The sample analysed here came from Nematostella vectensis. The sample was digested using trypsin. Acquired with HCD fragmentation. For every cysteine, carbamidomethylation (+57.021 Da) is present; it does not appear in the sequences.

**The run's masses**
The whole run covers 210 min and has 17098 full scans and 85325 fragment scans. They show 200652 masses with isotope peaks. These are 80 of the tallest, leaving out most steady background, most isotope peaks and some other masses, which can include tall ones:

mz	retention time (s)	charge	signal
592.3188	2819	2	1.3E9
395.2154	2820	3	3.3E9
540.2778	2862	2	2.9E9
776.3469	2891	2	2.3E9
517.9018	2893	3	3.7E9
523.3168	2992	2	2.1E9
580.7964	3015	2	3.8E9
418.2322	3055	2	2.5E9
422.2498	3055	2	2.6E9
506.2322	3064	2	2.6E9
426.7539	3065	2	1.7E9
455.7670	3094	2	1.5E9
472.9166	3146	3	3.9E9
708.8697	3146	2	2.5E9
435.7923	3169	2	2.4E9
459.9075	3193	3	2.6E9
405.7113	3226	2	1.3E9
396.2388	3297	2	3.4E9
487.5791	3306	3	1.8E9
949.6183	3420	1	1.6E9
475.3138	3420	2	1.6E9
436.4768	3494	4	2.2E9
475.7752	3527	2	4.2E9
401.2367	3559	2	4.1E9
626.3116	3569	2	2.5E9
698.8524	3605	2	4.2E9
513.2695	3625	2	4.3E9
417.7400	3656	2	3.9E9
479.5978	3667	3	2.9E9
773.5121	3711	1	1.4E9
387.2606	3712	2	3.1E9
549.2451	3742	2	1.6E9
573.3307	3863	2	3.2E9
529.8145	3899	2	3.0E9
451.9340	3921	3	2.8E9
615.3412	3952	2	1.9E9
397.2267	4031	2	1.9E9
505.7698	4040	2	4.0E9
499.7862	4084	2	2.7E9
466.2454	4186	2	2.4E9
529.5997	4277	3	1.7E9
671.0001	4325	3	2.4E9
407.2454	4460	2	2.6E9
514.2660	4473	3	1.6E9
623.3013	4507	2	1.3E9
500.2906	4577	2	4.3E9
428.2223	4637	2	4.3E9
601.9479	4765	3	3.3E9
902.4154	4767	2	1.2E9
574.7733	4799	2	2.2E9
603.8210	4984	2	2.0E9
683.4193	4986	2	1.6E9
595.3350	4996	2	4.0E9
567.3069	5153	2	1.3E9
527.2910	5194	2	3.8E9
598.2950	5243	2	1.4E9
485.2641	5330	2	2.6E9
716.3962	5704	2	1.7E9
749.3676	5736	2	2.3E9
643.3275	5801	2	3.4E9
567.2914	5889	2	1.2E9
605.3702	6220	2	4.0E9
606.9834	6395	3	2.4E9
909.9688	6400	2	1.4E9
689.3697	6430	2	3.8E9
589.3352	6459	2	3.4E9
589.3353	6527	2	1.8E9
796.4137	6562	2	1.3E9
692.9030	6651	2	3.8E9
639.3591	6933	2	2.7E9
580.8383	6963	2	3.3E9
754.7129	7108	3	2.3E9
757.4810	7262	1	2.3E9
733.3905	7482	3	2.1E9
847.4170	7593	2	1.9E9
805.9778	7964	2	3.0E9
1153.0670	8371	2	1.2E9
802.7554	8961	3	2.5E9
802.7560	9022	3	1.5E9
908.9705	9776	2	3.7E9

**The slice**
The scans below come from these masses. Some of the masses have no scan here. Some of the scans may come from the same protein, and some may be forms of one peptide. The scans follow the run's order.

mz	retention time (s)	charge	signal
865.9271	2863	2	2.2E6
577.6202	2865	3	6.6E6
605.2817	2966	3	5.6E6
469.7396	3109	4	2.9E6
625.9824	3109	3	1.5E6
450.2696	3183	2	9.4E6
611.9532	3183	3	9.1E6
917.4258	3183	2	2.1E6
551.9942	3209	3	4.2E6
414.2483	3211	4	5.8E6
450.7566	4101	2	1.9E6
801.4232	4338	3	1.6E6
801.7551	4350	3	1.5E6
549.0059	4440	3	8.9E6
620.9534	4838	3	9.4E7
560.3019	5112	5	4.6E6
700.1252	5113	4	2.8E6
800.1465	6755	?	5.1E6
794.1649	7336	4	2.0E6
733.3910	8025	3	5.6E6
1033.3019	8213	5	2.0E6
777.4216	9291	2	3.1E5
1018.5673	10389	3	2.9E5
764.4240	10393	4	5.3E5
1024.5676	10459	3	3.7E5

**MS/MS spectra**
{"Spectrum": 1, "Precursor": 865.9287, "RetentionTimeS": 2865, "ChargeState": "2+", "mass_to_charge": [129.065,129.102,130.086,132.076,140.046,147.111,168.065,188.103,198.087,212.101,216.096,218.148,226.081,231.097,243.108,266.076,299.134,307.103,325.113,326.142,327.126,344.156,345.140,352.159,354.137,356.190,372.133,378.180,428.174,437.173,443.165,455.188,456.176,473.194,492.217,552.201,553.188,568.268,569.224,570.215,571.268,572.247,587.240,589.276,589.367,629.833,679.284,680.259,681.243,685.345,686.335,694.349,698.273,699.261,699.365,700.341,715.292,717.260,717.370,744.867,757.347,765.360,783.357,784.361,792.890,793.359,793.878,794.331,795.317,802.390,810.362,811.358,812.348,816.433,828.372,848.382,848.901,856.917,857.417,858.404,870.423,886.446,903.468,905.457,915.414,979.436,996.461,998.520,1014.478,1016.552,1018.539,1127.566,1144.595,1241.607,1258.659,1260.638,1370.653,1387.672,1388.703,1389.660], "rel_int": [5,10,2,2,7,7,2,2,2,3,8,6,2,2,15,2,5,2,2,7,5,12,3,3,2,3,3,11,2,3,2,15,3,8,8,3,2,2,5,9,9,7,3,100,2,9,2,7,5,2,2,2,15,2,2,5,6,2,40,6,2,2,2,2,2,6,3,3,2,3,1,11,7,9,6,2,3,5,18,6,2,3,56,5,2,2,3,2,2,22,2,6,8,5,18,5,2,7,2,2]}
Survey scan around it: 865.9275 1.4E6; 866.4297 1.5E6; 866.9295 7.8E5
Ions assigned: y1 +K at 147.111; y2 +A at 218.148; y3 +C at 378.180; y4 +N at 492.217; y5 +P at 589.276; y6 +K at 717.370; y7 +V at 816.433; y8 +S at 903.468; y9 +I at 1016.552; y10 +Q at 1144.595; y11 +N at 1258.659; y11(2+) at 629.833; y12 +E at 1387.672; y12(2+) at 694.349; y13(2+) +T at 744.867; b2 +GA at 129.065; b3 +N at 243.108; b4 +T at 344.156; b5 +E at 473.194; b6 +N at 587.240; b7 +Q at 715.292; b8 +I at 828.372; b9 +S at 915.414; b10 +V at 1014.478; b14(2+) at 757.347; y1-H2O at 129.102; y1-NH3 at 130.086; y5-NH3 at 572.247; y6-NH3 at 700.341; y8-NH3 at 886.446; y9-H2O at 998.520; y10-NH3 at 1127.566; y11-NH3 at 1241.607; y12-NH3 at 1370.653; y12-H2O(2+) at 685.345; y14-H2O(2+) at 792.890; b3-NH3 at 226.081; b4-H2O at 326.142; b4-NH3 at 327.126; b5-H2O at 455.188; b5-NH3 at 456.176; b6-H2O at 569.224; b6-NH3 at 570.215; b7-NH3 at 698.273; b8-H2O at 810.362; b8-NH3 at 811.358; b10-H2O at 996.461; b15-NH3(2+) at 784.361; parent-H2O(2+) at 856.917; parent-NH3(2+) at 857.417; internal NT-CO at 188.103; internal NT-H2O at 198.087; internal PN at 212.101; internal NT at 216.096; internal TE at 231.097; internal NTE at 345.140; internal NQI at 356.190; internal PNC at 372.133; internal PNCA at 443.165
Match: GANTENQISVKPNCAK [near certain]
Protein: a variant or close relative of Uncharacterized protein (NEMVEDRAFT_v1g243071, A7S5U8)

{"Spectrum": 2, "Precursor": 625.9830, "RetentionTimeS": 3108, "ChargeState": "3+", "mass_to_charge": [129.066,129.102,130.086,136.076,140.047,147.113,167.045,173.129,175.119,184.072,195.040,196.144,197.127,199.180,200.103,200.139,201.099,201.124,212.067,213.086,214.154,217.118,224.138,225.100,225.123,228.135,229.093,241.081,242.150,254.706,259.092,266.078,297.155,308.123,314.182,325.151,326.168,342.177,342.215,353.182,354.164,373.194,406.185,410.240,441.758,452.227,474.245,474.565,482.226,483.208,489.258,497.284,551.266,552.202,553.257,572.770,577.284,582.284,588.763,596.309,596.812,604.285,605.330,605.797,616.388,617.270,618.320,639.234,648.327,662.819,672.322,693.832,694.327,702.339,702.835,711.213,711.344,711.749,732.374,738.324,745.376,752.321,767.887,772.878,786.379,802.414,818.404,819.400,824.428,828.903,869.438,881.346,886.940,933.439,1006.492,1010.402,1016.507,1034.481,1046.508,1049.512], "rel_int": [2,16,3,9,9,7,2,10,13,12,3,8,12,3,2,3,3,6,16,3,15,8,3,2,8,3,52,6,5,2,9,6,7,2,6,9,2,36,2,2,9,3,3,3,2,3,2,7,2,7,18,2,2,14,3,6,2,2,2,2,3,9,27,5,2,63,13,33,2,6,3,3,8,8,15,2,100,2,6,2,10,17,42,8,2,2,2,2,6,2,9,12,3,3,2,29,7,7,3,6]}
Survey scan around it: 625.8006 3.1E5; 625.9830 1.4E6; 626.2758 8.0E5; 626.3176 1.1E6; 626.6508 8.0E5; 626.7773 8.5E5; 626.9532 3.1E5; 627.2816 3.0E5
Ions assigned: y1 +R at 175.119; y3 +WQ at 489.258; y4 +D at 604.285; y5 +K at 732.374; y6 +H at 869.438; y7 +F at 1016.507; y8(2+) +H at 577.284; y9(2+) +G at 605.797; y10(2+) +N at 662.819; y11(2+) +P at 711.344; y12(2+) +I at 767.887; y13(2+) +I at 824.428; b2 +NN at 229.093; b3 +I at 342.177; y11-H2O(2+) at 702.339; y11-NH3(2+) at 702.835; b2-NH3 at 212.067; b3-NH3 at 325.151; a2 at 201.099; a3 at 314.182; internal NI-CO at 200.139; internal NI at 228.135; internal PNGH at 406.185
Match: NNIIPNGHFHKDWQR [near certain]
Protein: 60S ribosomal protein L13 (NEMVEDRAFT_v1g242697, A7S405)

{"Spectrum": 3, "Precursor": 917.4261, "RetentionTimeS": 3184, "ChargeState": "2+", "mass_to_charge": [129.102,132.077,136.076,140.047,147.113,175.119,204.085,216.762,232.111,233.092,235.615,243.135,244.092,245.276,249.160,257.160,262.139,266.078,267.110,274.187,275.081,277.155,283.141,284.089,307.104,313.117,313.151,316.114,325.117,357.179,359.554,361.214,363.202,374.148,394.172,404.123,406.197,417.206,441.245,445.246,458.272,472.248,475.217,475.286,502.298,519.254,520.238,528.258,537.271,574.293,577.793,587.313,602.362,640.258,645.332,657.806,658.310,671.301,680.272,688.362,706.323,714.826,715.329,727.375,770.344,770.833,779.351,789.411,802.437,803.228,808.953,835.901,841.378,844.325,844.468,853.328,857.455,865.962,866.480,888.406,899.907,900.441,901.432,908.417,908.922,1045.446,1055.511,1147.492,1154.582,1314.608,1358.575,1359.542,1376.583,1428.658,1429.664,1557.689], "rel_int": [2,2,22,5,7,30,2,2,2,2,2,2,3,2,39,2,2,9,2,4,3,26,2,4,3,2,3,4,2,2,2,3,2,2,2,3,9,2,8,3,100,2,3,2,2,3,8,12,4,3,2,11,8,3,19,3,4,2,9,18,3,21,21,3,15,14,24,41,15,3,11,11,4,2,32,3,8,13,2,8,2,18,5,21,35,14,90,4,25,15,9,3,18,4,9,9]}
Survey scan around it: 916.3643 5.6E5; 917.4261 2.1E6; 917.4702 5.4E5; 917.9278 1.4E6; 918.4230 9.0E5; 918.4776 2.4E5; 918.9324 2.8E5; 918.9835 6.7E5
Ions assigned: y1 +R at 175.119; y2 +V at 274.187; y3 +S at 361.214; y4 +P at 458.272; y5 +E at 587.313; y6 +T at 688.362; y7 +T at 789.411; y9 +HE at 1055.511; y9(2+) at 528.258; y10 +V at 1154.582; y10(2+) at 577.793; y11 +C at 1314.608; y11(2+) at 657.806; y12 +N at 1428.658; y12(2+) at 714.826; y13 +E at 1557.689; y14(2+) +L at 835.901; b2 +YL at 277.155; b3 +E at 406.197; b4 +N at 520.238; b5 +C at 680.272; b8 +VHE at 1045.446; b11 +TTE at 1376.583; y2-NH3 at 257.160; y4-NH3 at 441.245; y8-H2O at 900.441; y8-NH3 at 901.432; y9-H2O(2+) at 519.254; y12-NH3(2+) at 706.323; y13-H2O(2+) at 770.344; y13-NH3(2+) at 770.833; b11-H2O at 1358.575; b11-NH3 at 1359.542; a2 at 249.160; parent-H2O(2+) at 908.417; parent-NH3(2+) at 908.922; internal LE at 243.135; internal EN at 244.092; internal HE at 267.110; internal NC at 275.081; internal LEN at 357.179; internal NCV at 374.148; internal ENC at 404.123; Imm-Y at 136.076; y11(2+) iso1 at 658.310; y12(2+) iso1 at 715.329
Match: YLENCVHETTEPSVR [near certain]
Protein: Uncharacterized protein (NEMVEDRAFT_v1g243071, A7S5U8)

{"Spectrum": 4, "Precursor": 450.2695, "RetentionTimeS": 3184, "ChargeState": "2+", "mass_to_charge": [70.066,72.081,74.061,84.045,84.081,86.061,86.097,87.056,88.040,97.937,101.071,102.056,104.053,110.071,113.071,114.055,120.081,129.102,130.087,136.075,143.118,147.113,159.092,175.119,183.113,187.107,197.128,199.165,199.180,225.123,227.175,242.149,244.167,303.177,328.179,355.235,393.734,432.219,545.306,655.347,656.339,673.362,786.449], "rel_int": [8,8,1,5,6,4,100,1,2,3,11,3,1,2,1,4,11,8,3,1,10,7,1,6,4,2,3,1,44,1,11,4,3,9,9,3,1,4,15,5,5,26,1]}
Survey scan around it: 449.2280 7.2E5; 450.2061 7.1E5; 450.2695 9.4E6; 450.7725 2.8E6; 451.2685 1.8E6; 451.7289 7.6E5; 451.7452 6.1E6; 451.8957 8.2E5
Ions assigned: y1 +R at 175.119; y2 +Q at 303.177; y3 +E at 432.219; y4 +L at 545.306; y5 +Q at 673.362; y6 +I at 786.449; b2 +II at 227.175; b3 +Q at 355.235; y5-H2O at 655.347; y5-NH3 at 656.339; y5-H2O(2+) at 328.179; a2 at 199.180; internal IQ at 242.149; Imm-E-H2O at 84.045; Imm-L/I at 86.097; Imm-Q at 101.071; Imm-E at 102.056
Match: IIQLEQR [near certain]
Protein: Uncharacterized protein (NEMVEDRAFT_v1g243071, A7S5U8)

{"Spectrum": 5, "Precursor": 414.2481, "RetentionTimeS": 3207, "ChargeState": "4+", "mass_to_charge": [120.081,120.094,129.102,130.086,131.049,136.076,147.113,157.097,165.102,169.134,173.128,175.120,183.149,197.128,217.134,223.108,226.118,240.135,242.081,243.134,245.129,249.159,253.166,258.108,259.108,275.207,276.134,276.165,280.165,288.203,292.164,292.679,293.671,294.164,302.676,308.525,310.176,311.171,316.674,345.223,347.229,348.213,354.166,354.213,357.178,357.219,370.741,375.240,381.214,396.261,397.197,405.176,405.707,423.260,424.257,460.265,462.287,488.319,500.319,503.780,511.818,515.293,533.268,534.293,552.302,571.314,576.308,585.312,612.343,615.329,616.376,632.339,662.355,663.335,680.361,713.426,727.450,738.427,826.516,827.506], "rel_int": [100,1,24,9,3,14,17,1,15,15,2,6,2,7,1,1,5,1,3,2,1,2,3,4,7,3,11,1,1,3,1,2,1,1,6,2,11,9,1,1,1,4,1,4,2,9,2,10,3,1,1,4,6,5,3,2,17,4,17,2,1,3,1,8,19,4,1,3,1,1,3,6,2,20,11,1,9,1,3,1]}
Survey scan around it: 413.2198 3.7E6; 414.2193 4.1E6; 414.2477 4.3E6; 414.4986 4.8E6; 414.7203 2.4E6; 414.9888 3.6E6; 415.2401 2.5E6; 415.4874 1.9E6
Ions assigned: y1 +K at 147.113; y2 +K at 275.207; y4 +PQ at 500.319; y6 +NI at 727.450; y7 +V at 826.516; y8(2+) +P at 462.287; y8(3+) at 308.525; y9(2+) +V at 511.818; y12(3+) +QEV at 460.265; b2 +FK at 276.165; b4 +QE at 533.268; b5 +V at 632.339; b5(2+) at 316.674; y1-H2O at 129.102; y1-NH3 at 130.086; internal PVN at 311.171; internal PQK at 354.213; internal QEV at 357.178; internal PVNI at 424.257; Imm-F at 120.081
Match: FKQEVVPVNIPQKK [near certain]
Protein: acetyl-CoA C-acetyltransferase (NEMVEDRAFT_v1g239738, A7RPB4)

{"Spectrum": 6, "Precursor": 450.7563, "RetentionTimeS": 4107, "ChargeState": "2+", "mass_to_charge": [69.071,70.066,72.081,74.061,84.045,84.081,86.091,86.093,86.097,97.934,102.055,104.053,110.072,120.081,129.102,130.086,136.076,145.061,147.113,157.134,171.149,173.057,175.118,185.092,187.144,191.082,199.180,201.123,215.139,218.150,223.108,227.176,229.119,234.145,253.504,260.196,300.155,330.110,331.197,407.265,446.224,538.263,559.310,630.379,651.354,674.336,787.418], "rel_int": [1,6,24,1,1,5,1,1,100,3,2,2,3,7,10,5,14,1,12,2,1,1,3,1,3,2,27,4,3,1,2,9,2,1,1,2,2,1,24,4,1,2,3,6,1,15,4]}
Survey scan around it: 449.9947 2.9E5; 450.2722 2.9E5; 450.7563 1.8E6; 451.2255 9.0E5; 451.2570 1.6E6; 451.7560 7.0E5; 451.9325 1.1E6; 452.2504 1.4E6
Ions assigned: y1 +K at 147.113; y2 +S at 234.145; y3 +P at 331.197; y4 +D at 446.224; y5 +L at 559.310; y6 +D at 674.336; y7 +L at 787.418; b2 +IL at 227.176; y1-H2O at 129.102; y1-NH3 at 130.086; a2 at 199.180; internal PS at 185.092; internal LD-CO at 201.123; internal LD at 229.119; Imm-P at 70.066; Imm-K-NH3 at 84.081; Imm-L/I at 86.097
Match: ILDLDPSK [near certain]
Protein: acetyl-CoA C-acetyltransferase (NEMVEDRAFT_v1g239738, A7RPB4)

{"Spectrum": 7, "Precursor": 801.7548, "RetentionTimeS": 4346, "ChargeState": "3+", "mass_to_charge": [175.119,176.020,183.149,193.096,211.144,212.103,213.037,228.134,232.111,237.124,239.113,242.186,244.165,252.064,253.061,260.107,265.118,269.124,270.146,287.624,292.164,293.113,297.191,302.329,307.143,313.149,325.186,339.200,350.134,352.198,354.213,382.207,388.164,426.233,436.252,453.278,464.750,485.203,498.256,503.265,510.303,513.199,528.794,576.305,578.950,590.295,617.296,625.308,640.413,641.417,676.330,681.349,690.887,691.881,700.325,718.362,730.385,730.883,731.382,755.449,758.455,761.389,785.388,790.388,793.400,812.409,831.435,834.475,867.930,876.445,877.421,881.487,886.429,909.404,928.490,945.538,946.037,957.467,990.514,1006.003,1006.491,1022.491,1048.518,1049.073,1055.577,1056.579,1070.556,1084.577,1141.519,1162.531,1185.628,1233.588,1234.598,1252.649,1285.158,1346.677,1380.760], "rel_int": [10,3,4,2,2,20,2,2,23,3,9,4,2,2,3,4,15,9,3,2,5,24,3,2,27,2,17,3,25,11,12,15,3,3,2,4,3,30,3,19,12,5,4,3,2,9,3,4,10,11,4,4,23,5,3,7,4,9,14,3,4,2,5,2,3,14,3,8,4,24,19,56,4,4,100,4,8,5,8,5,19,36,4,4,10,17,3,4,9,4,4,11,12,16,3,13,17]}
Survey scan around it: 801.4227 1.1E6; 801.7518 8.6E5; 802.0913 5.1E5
Ions assigned: y2 +CK at 307.143; y4 +PV at 503.265; y5 +S at 590.295; y6 +Q at 718.362; y7 +I at 831.435; y8 +P at 928.490; y8(2+) at 464.750; y9 +K at 1056.579; y9(2+) at 528.794; y12 +PNI at 1380.760; y12(2+) at 690.887; y17(2+) at 881.487; y18(2+) +K at 945.538; y20(2+) +GY at 1055.577; b2 +YE at 293.113; b3 +G at 350.134; b4 +Y at 513.199; b9 at 909.404; b10 +I at 1022.491; b12 +PN at 1233.588; b12(2+) at 617.296; b13 +I at 1346.677; b19-NH3(2+) at 990.514; a2 at 265.118; a4 at 485.203; internal IP-CO at 183.149; internal IP at 211.144; internal PN at 212.103; internal NI at 228.134; internal VC-CO at 232.111; internal IK at 242.186; internal VC at 260.107; internal PGGG at 269.124; internal YK at 292.164; internal QSP at 313.149; internal IPN at 325.186; internal PIQ at 339.200; internal GIPN at 382.207; internal PIQS at 426.233; internal PNIK at 453.278; y18(2+) iso1 at 946.037; b12 iso1 at 1234.598
Match: YEGYKPGGGIPNIKPIQSPVCK via the M+1 peak [near certain]
Protein: Uncharacterized protein (NEMVEDRAFT_v1g243071, A7S5U8)

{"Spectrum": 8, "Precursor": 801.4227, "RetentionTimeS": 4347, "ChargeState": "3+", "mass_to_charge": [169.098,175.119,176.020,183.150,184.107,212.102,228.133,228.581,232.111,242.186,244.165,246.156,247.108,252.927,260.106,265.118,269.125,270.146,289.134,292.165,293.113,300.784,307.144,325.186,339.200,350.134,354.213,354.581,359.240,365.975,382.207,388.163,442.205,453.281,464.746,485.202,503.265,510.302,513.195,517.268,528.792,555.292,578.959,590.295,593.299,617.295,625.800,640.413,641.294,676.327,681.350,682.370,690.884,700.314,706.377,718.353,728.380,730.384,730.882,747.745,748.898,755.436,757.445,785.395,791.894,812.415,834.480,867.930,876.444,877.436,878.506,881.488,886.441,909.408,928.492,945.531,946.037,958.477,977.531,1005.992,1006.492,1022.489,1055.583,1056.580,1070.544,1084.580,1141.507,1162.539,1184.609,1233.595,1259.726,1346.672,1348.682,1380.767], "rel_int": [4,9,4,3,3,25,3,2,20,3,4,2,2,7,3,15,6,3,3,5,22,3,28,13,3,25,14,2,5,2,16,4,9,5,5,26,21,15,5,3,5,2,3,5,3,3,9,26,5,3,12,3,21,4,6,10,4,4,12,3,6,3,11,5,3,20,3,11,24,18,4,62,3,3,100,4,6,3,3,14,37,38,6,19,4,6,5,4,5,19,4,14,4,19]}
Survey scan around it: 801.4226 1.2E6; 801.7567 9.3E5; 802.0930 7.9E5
Ions assigned: y2 +CK at 307.144; y4 +PV at 503.265; y5 +S at 590.295; y6 +Q at 718.353; y8 +PI at 928.492; y8(2+) at 464.746; y9 +K at 1056.580; y9(2+) at 528.792; y12 +PNI at 1380.767; y12(2+) at 690.884; y17(2+) at 881.488; y18(2+) +K at 945.531; y20(2+) +GY at 1055.583; b2 +YE at 293.113; b3 +G at 350.134; b4 +Y at 513.195; b5 +K at 641.294; b9 at 909.408; b10 +I at 1022.489; b12 +PN at 1233.595; b12(2+) at 617.295; b13 +I at 1346.672; y2-H2O at 289.134; y12-NH3(2+) at 682.370; a2 at 265.118; a4 at 485.202; internal PN-CO at 184.107; internal PN at 212.102; internal NI at 228.133; internal VC-CO at 232.111; internal IK at 242.186; internal VC at 260.106; internal PGGG at 269.125; internal YK at 292.165; internal IPN at 325.186; internal PIQ at 339.200; internal GIPN at 382.207; internal PNIK at 453.281; y18(2+) iso1 at 946.037
Match: YEGYKPGGGIPNIKPIQSPVCK [near certain]
Protein: Uncharacterized protein (NEMVEDRAFT_v1g243071, A7S5U8)

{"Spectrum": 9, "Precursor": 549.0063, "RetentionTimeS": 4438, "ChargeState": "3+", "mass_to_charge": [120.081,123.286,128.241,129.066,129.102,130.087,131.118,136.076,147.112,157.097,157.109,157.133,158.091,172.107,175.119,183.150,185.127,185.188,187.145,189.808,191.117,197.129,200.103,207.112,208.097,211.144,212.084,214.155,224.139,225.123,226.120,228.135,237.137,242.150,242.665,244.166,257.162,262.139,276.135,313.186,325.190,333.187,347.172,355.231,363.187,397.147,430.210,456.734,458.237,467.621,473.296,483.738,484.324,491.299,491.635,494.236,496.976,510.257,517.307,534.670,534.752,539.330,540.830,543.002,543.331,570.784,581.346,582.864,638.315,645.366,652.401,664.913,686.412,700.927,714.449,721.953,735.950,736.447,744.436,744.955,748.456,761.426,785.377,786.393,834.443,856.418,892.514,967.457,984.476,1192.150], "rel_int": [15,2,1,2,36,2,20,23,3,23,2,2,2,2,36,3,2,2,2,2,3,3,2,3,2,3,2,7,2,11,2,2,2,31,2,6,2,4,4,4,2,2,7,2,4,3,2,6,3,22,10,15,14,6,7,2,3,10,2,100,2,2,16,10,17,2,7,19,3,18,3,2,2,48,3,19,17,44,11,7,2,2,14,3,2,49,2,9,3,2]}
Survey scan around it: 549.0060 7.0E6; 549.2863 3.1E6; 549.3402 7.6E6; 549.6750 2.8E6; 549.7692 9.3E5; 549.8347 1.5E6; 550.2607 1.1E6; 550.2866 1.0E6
Ions assigned: y1 +R at 175.119; y4 +PIV at 484.324; y4(2+) at 242.665; y11(2+) at 582.864; y13(3+) +PR at 473.296; y14(2+) +A at 744.955; y14(3+) at 496.976; b1 +[Carbamyl]-I at 157.097; b2 +A at 228.135; b3 +P at 325.190; b7 at 748.456; b9 +GS at 892.514; b11(2+) +LR at 581.346; b13(2+) +PI at 686.412; b14(2+) +V at 735.950; y1-H2O at 157.109; y1-NH3 at 158.091; y2-NH3 at 257.162; y12-NH3(2+) at 652.401; y13-NH3(2+) at 700.927; y14-NH3(2+) at 736.447; a1 at 129.102; parent-H2O(3+) at 543.002; parent-NH3(3+) at 543.331
Match: [Carbamyl]-IAPRPVAGSLRPIVR [very likely]
Protein: 60S ribosomal protein L13 (NEMVEDRAFT_v1g242697, A7S405)

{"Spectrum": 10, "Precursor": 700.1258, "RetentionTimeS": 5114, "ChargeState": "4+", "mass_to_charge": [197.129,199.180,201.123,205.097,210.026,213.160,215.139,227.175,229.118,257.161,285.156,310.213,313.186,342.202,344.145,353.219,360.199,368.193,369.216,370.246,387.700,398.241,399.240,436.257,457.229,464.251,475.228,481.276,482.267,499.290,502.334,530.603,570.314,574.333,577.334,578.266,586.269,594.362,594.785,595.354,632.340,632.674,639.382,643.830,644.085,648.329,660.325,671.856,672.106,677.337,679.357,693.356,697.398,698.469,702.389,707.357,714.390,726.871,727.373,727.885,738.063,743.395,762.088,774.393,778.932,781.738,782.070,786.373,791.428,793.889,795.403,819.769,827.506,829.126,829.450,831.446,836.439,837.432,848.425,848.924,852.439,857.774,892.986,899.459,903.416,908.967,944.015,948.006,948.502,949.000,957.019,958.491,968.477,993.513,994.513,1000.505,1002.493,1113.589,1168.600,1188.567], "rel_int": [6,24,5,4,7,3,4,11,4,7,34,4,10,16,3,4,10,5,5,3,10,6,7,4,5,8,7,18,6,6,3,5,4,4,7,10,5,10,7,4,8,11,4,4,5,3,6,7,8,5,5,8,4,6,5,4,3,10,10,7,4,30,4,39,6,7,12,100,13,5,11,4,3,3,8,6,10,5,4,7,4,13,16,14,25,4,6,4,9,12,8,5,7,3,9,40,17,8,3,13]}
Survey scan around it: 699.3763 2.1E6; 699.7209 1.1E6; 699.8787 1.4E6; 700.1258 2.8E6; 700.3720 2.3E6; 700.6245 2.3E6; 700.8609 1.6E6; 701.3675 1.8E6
Ions assigned: y6 at 578.266; y7 +V at 677.337; y8 +P at 774.393; y8(2+) at 387.700; y10 +GH at 968.477; y16(2+) at 726.871; y17(2+) +H at 795.403; y17(3+) at 530.603; y19(2+) +NI at 908.967; y20(2+) +V at 958.491; y23(3+) +PSK at 743.395; y24(3+) +D at 781.738; y26(3+) +DL at 857.774; y27(4+) +L at 671.856; b2 +IL at 227.175; b3 +D at 342.202; b5 +LD at 570.314; b19(2+) at 944.015; a2 at 199.180; internal GGAV at 285.156; internal PSK at 313.186; internal DLD at 344.145; internal LDLD at 457.229; internal PSKVNI at 639.382; y27(4+) iso1 at 672.106; y16(2+) iso1 at 727.373; y24(3+) iso1 at 782.070
Match: ILDLDPSKVNIHGGAVSIGHPVGMSGAR [near certain]
Protein: acetyl-CoA C-acetyltransferase (NEMVEDRAFT_v1g239738, A7RPB4)

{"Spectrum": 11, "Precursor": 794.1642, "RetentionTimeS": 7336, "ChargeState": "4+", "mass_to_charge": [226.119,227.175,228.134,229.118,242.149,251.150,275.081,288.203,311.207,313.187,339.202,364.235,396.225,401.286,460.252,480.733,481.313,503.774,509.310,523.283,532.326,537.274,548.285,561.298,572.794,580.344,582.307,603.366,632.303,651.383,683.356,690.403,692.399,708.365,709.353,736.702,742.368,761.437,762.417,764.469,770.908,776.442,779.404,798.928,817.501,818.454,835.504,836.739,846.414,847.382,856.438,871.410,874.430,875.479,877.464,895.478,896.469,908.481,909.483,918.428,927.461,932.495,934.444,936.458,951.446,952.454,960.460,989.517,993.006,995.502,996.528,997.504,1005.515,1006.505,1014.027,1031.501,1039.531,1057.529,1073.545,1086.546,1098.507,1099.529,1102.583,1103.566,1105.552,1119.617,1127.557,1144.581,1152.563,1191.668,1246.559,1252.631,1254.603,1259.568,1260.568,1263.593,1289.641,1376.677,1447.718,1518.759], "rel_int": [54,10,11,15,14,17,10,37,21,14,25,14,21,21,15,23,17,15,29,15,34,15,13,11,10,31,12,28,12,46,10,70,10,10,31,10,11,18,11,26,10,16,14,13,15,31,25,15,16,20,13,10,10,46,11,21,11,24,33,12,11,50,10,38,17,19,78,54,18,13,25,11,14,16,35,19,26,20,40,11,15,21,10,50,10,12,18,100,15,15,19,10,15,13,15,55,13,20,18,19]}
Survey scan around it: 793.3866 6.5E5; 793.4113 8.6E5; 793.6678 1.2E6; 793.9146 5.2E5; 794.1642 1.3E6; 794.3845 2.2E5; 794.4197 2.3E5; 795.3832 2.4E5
Ions assigned: y2 +LR at 288.203; y3 +I at 401.286; y4 +M at 532.326; y5 +A at 603.366; y6 +S at 690.403; y7 +A at 761.437; y8 +G at 818.454; y9 +G at 875.479; y10 +G at 932.495; y11 +G at 989.517; y12 +N at 1103.566; y13 +C at 1263.593; y13(2+) at 632.303; y14 +I at 1376.677; y15 +A at 1447.718; y16 +A at 1518.759; y22(2+) at 1014.027; b2 +LI at 227.175; b5 +SHM at 582.307; b6 +T at 683.356; b7 +Y at 846.414; b8 +N at 960.460; b8(2+) at 480.733; b9 +L at 1073.545; b9(2+) at 537.274; b10 +A at 1144.581; b10(2+) at 572.794; y12-NH3 at 1086.546; y13-NH3 at 1246.559; y22-NH3(2+) at 1005.515; b10-NH3 at 1127.557; internal APG at 226.119; internal NL at 228.134; internal GAL at 242.149; internal CN at 275.081; internal GLAA at 313.187; internal LAPG at 339.202; internal NLAP at 396.225; internal PGALGL at 509.310
Match: LISHMTYNLAPGALGLAAICNGGGGASAMILR via the M+3 peak [near certain]
Protein: acetyl-CoA C-acetyltransferase (NEMVEDRAFT_v1g239738, A7RPB4)

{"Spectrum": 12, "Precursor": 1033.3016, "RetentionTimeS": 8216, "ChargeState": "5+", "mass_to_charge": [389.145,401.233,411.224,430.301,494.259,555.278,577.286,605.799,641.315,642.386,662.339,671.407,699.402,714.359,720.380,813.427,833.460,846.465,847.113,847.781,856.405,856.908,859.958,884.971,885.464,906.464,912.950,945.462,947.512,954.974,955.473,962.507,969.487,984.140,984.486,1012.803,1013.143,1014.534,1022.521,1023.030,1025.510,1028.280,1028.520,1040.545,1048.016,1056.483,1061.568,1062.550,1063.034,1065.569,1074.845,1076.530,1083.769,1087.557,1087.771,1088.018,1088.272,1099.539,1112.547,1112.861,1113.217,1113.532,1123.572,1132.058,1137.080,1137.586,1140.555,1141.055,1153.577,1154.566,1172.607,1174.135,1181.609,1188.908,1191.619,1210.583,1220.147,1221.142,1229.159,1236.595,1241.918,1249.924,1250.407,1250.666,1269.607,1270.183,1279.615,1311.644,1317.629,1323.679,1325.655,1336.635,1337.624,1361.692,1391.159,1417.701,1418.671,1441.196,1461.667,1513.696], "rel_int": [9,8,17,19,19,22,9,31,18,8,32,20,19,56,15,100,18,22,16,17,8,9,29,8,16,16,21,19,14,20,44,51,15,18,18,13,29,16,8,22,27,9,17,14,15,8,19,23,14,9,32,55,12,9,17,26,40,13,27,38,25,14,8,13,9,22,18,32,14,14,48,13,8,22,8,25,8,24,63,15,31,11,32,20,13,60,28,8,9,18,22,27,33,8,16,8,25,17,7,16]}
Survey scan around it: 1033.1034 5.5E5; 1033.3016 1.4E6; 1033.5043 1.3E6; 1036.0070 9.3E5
Ions assigned: none made
Match: none found

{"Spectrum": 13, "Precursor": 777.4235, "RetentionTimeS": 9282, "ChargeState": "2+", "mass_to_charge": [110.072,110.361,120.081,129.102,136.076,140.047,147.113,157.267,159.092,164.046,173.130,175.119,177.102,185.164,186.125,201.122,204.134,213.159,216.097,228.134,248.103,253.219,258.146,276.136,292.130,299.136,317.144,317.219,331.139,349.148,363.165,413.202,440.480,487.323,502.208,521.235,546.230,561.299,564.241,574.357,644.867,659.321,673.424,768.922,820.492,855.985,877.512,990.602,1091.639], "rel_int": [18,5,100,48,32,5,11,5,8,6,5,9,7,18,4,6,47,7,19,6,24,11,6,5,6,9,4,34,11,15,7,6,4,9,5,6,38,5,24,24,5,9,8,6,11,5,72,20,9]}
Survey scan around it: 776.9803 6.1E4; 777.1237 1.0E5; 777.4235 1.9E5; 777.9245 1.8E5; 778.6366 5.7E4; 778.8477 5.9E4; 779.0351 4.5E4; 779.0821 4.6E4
Ions assigned: y1 +K at 147.113; y2 +G at 204.134; y3 +I at 317.219; y5 +GI at 487.323; y6 +S at 574.357; y7 +V at 673.424; y8 +F at 820.492; y9 +G at 877.512; y10 +L at 990.602; y11 +T at 1091.639; b2 +[Carbamyl]-GF at 248.103; b3 +T at 349.148; b5 +NT at 564.241; y1-H2O at 129.102; y2-H2O at 186.125; y13-H2O(2+) at 644.867; b3-H2O at 331.139; b5-H2O at 546.230; b6-H2O at 659.321; internal TN at 216.097; internal SGI at 258.146; internal TNT-H2O at 299.136; internal TNT at 317.144; internal FTN at 363.165; Imm-F at 120.081
Match: [Carbamyl]-GFTNTLGFVSGIIGK [very likely]
Protein: Uncharacterized protein (NEMVEDRAFT_v1g243071, A7S5U8)

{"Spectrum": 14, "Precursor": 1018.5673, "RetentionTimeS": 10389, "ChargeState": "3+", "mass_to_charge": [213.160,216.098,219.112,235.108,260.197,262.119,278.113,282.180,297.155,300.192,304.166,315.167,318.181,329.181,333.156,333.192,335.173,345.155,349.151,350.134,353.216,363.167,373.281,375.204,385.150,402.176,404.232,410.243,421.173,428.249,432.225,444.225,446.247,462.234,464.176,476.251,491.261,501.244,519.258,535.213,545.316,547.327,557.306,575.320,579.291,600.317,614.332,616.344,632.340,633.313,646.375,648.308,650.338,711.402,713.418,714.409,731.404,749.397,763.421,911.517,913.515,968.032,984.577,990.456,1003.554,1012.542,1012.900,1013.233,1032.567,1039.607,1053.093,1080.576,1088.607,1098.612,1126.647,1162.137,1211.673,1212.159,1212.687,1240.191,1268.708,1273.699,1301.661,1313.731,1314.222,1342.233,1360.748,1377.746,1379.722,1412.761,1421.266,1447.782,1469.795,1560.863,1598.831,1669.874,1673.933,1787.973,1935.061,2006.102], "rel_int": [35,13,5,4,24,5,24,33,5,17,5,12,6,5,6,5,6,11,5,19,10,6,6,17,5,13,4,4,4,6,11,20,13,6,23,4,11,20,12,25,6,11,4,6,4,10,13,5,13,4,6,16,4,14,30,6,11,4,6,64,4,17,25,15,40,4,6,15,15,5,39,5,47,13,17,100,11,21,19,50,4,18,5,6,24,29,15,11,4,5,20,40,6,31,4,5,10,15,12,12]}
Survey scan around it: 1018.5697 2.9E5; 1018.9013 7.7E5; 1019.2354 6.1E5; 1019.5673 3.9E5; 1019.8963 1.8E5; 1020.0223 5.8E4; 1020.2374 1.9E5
Ions assigned: y2 +LK at 260.197; y3 +I at 373.281; y6 +PNE at 713.418; y8 +PT at 911.517; y9 +K at 1039.607; y10 +S at 1126.647; y12 +SF at 1360.748; y13 +S at 1447.782; y14 +I at 1560.863; y15 +I at 1673.933; y16 +N at 1787.973; y17 +F at 1935.061; y17(2+) at 968.032; y18 +A at 2006.102; y18(2+) at 1003.554; y19(2+) +V at 1053.093; y20(2+) +A at 1088.607; y21(2+) +F at 1162.137; y22(2+) +V at 1211.673; y23(2+) +G at 1240.191; y24(2+) +F at 1313.731; y25(2+) +G at 1342.233; y26(2+) +A at 1377.746; y27(2+) +S at 1421.266; b2 +VL at 213.160; b3 +S at 300.192; b5 +AG at 428.249; b6 +F at 575.320; b7 +G at 632.340; b8 +V at 731.404; y27-NH3(2+) at 1412.761; b3-H2O at 282.180; b4-H2O at 353.216; b5-H2O at 410.243; b6-H2O at 557.306; b7-H2O at 614.332; a6 at 547.327; parent-NH3(3+) at 1012.900; internal SAG at 216.098; internal FA at 219.112; internal SF at 235.108; internal FN at 262.119; internal FGV at 304.166; internal VFA at 318.181; internal LSAG at 329.181; internal AFN at 333.156; internal SAGF at 363.167; internal FNI at 375.204; internal VAFN at 432.225; parent-NH3(3+) iso1 at 1013.233
Match: VLSAGFGVFAVAFNIISSFSKPTPNEILK [very likely]
Protein: Uncharacterized protein (NEMVEDRAFT_v1g243071, A7S5U8)

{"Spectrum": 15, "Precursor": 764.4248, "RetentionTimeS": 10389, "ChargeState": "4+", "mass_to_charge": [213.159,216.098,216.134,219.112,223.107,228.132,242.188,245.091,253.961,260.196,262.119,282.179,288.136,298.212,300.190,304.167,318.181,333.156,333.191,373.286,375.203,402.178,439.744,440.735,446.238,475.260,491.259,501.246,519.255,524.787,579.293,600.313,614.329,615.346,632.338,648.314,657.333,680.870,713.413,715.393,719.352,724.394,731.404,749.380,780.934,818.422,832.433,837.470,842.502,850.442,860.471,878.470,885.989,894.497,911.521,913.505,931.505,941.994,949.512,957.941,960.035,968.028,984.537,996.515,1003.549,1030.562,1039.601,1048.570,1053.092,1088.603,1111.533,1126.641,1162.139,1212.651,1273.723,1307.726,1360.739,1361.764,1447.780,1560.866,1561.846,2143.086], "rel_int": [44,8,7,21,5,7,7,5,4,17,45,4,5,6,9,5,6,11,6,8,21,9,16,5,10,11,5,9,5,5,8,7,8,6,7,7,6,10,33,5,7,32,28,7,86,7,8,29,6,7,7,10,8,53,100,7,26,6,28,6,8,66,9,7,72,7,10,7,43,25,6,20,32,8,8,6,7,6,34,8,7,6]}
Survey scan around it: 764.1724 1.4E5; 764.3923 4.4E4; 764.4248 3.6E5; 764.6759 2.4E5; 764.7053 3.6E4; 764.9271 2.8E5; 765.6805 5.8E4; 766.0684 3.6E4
Ions assigned: y2 +LK at 260.196; y3 +I at 373.286; y6 +PNE at 713.413; y8 +PT at 911.521; y9 +K at 1039.601; y10 +S at 1126.641; y11 +F at 1273.723; y12 +S at 1360.739; y12(2+) at 680.870; y13 +S at 1447.780; y13(2+) at 724.394; y14 +I at 1560.866; y14(2+) at 780.934; y15(2+) +I at 837.470; y16(2+) +N at 894.497; y17(2+) +F at 968.028; y18(2+) +A at 1003.549; y19(2+) +V at 1053.092; y20(2+) +A at 1088.603; y21(2+) +F at 1162.139; b2 +VL at 213.159; b3 +S at 300.190; b7 at 632.338; b8 +V at 731.404; b9 +F at 878.470; b10 +A at 949.512; b11 +V at 1048.570; y13-H2O(2+) at 715.393; y16-NH3(2+) at 885.989; b3-H2O at 282.179; b7-H2O at 614.329; b9-H2O at 860.471; b10-H2O at 931.505; b11-H2O at 1030.562; internal SAG at 216.098; internal SK at 216.134; internal FA at 219.112; internal NI at 228.132; internal FN at 262.119; internal FGV at 304.167; internal VFA at 318.181; internal AFN at 333.156; internal FNI at 375.203; internal AFNI at 446.238
Match: VLSAGFGVFAVAFNIISSFSKPTPNEILK via the M+1 peak [near certain]
Protein: Uncharacterized protein (NEMVEDRAFT_v1g243071, A7S5U8)

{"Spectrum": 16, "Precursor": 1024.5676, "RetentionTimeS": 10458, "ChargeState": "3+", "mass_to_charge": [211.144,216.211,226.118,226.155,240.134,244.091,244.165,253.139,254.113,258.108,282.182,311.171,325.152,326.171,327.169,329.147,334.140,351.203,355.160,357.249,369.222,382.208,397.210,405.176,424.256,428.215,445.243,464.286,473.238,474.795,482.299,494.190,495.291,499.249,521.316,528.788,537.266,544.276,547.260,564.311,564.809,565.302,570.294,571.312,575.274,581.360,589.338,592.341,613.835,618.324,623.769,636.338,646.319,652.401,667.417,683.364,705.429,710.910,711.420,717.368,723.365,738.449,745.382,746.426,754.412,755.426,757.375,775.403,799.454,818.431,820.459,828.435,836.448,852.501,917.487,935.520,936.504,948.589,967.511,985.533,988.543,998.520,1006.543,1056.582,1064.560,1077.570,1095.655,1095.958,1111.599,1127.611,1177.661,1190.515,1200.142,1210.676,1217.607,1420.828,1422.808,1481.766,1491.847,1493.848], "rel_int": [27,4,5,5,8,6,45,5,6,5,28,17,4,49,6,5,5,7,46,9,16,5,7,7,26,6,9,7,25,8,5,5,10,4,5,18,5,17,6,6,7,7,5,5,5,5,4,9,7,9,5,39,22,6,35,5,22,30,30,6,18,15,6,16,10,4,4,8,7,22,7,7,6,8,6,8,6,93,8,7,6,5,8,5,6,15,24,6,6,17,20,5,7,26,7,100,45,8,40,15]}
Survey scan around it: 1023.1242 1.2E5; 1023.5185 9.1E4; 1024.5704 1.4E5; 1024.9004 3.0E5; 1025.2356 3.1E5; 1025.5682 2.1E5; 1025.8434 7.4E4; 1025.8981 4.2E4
Ions assigned: y2 +PK at 244.165; y3 +I at 357.249; y7 at 667.417; y8 +A at 738.449; y10 +PI at 948.589; y10(2+) at 474.795; y11 +F at 1095.655; y12 +D at 1210.676; y14 +PI at 1420.828; y14(2+) at 710.910; y15 +A at 1491.847; y15(2+) at 746.426; b3 +N[Ammonia-loss]GV at 254.113; b4 +T at 355.160; b6 +PL at 565.302; b7 +A at 636.338; b8 +S at 723.365; b9 +I at 836.448; b10 +V at 935.520; b11 +A at 1006.543; b16 at 1481.766; y2-H2O at 226.155; y5-NH3 at 482.299; b7-H2O at 618.324; b9-H2O at 818.431; b11-H2O at 988.543; a3 at 226.118; internal PL at 211.144; internal APA at 240.134; internal ADA at 258.108; internal PLA at 282.182; internal APAA at 311.171; internal PID at 326.171; internal ADAA at 329.147; internal FAD at 334.140; internal APID at 397.210; internal AFAD at 405.176; internal PAAAI at 424.256; internal PIDF at 473.238; internal PIDFP at 570.294; internal PLASIV at 581.360
Match: N[Ammonia-loss]GVTPLASIVAFADAAVAPIDFPIAPAAAIPK [likely]
Protein: acetyl-CoA C-acetyltransferase (NEMVEDRAFT_v1g239738, A7RPB4), if the peptide is right

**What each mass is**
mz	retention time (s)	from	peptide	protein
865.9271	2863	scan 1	GANTENQISVKPNCAK	a variant or close relative of Uncharacterized protein (A7S5U8)
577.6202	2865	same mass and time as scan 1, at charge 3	GANTENQISVKPNCAK	a variant or close relative of Uncharacterized protein (A7S5U8)
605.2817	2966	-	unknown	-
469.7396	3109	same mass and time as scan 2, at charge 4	NNIIPNGHFHKDWQR	60S ribosomal protein L13 (A7S405)
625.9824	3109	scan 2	NNIIPNGHFHKDWQR	60S ribosomal protein L13 (A7S405)
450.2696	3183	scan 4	IIQLEQR	Uncharacterized protein (A7S5U8)
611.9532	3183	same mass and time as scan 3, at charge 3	YLENCVHETTEPSVR	Uncharacterized protein (A7S5U8)
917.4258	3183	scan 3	YLENCVHETTEPSVR	Uncharacterized protein (A7S5U8)
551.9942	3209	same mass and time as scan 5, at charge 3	FKQEVVPVNIPQKK	acetyl-CoA C-acetyltransferase (A7RPB4)
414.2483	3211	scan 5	FKQEVVPVNIPQKK	acetyl-CoA C-acetyltransferase (A7RPB4)
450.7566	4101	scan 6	ILDLDPSK	acetyl-CoA C-acetyltransferase (A7RPB4)
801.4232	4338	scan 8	YEGYKPGGGIPNIKPIQSPVCK	Uncharacterized protein (A7S5U8)
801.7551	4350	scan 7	YEGYKPGGGIPNIKPIQSPVCK via the M+1 peak	Uncharacterized protein (A7S5U8)
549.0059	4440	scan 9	[Carbamyl]-IAPRPVAGSLRPIVR	60S ribosomal protein L13 (A7S405)
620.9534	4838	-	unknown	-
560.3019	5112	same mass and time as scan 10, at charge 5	ILDLDPSKVNIHGGAVSIGHPVGMSGAR	acetyl-CoA C-acetyltransferase (A7RPB4)
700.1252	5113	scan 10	ILDLDPSKVNIHGGAVSIGHPVGMSGAR	acetyl-CoA C-acetyltransferase (A7RPB4)
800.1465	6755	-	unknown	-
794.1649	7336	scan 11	LISHMTYNLAPGALGLAAICNGGGGASAMILR via the M+3 peak	acetyl-CoA C-acetyltransferase (A7RPB4)
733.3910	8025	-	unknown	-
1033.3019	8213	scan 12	unknown	-
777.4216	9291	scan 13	[Carbamyl]-GFTNTLGFVSGIIGK	Uncharacterized protein (A7S5U8)
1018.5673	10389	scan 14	VLSAGFGVFAVAFNIISSFSKPTPNEILK	Uncharacterized protein (A7S5U8)
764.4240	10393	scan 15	VLSAGFGVFAVAFNIISSFSKPTPNEILK via the M+1 peak	Uncharacterized protein (A7S5U8)
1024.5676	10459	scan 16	N[Ammonia-loss]GVTPLASIVAFADAAVAPIDFPIAPAAAIPK (uncertain)	acetyl-CoA C-acetyltransferase (A7RPB4), if the peptide is right

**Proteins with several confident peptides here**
- Scans 1, 3, 4, 7, 8, 13, 14 and 15: 6 peptides of Uncharacterized protein (NEMVEDRAFT_v1g243071, A7S5U8) or of its close relatives.
- Scans 2 and 9: 2 peptides of 60S ribosomal protein L13 (NEMVEDRAFT_v1g242697, A7S405). These scans cover residues 6-20 and 46-60 of its 211 residues.
- Scans 5, 6, 10 and 11: 4 peptides of acetyl-CoA C-acetyltransferase (NEMVEDRAFT_v1g239738, A7RPB4). These scans cover residues 194-207 and 330-389 of its 391 residues. Scan 16 may belong here too.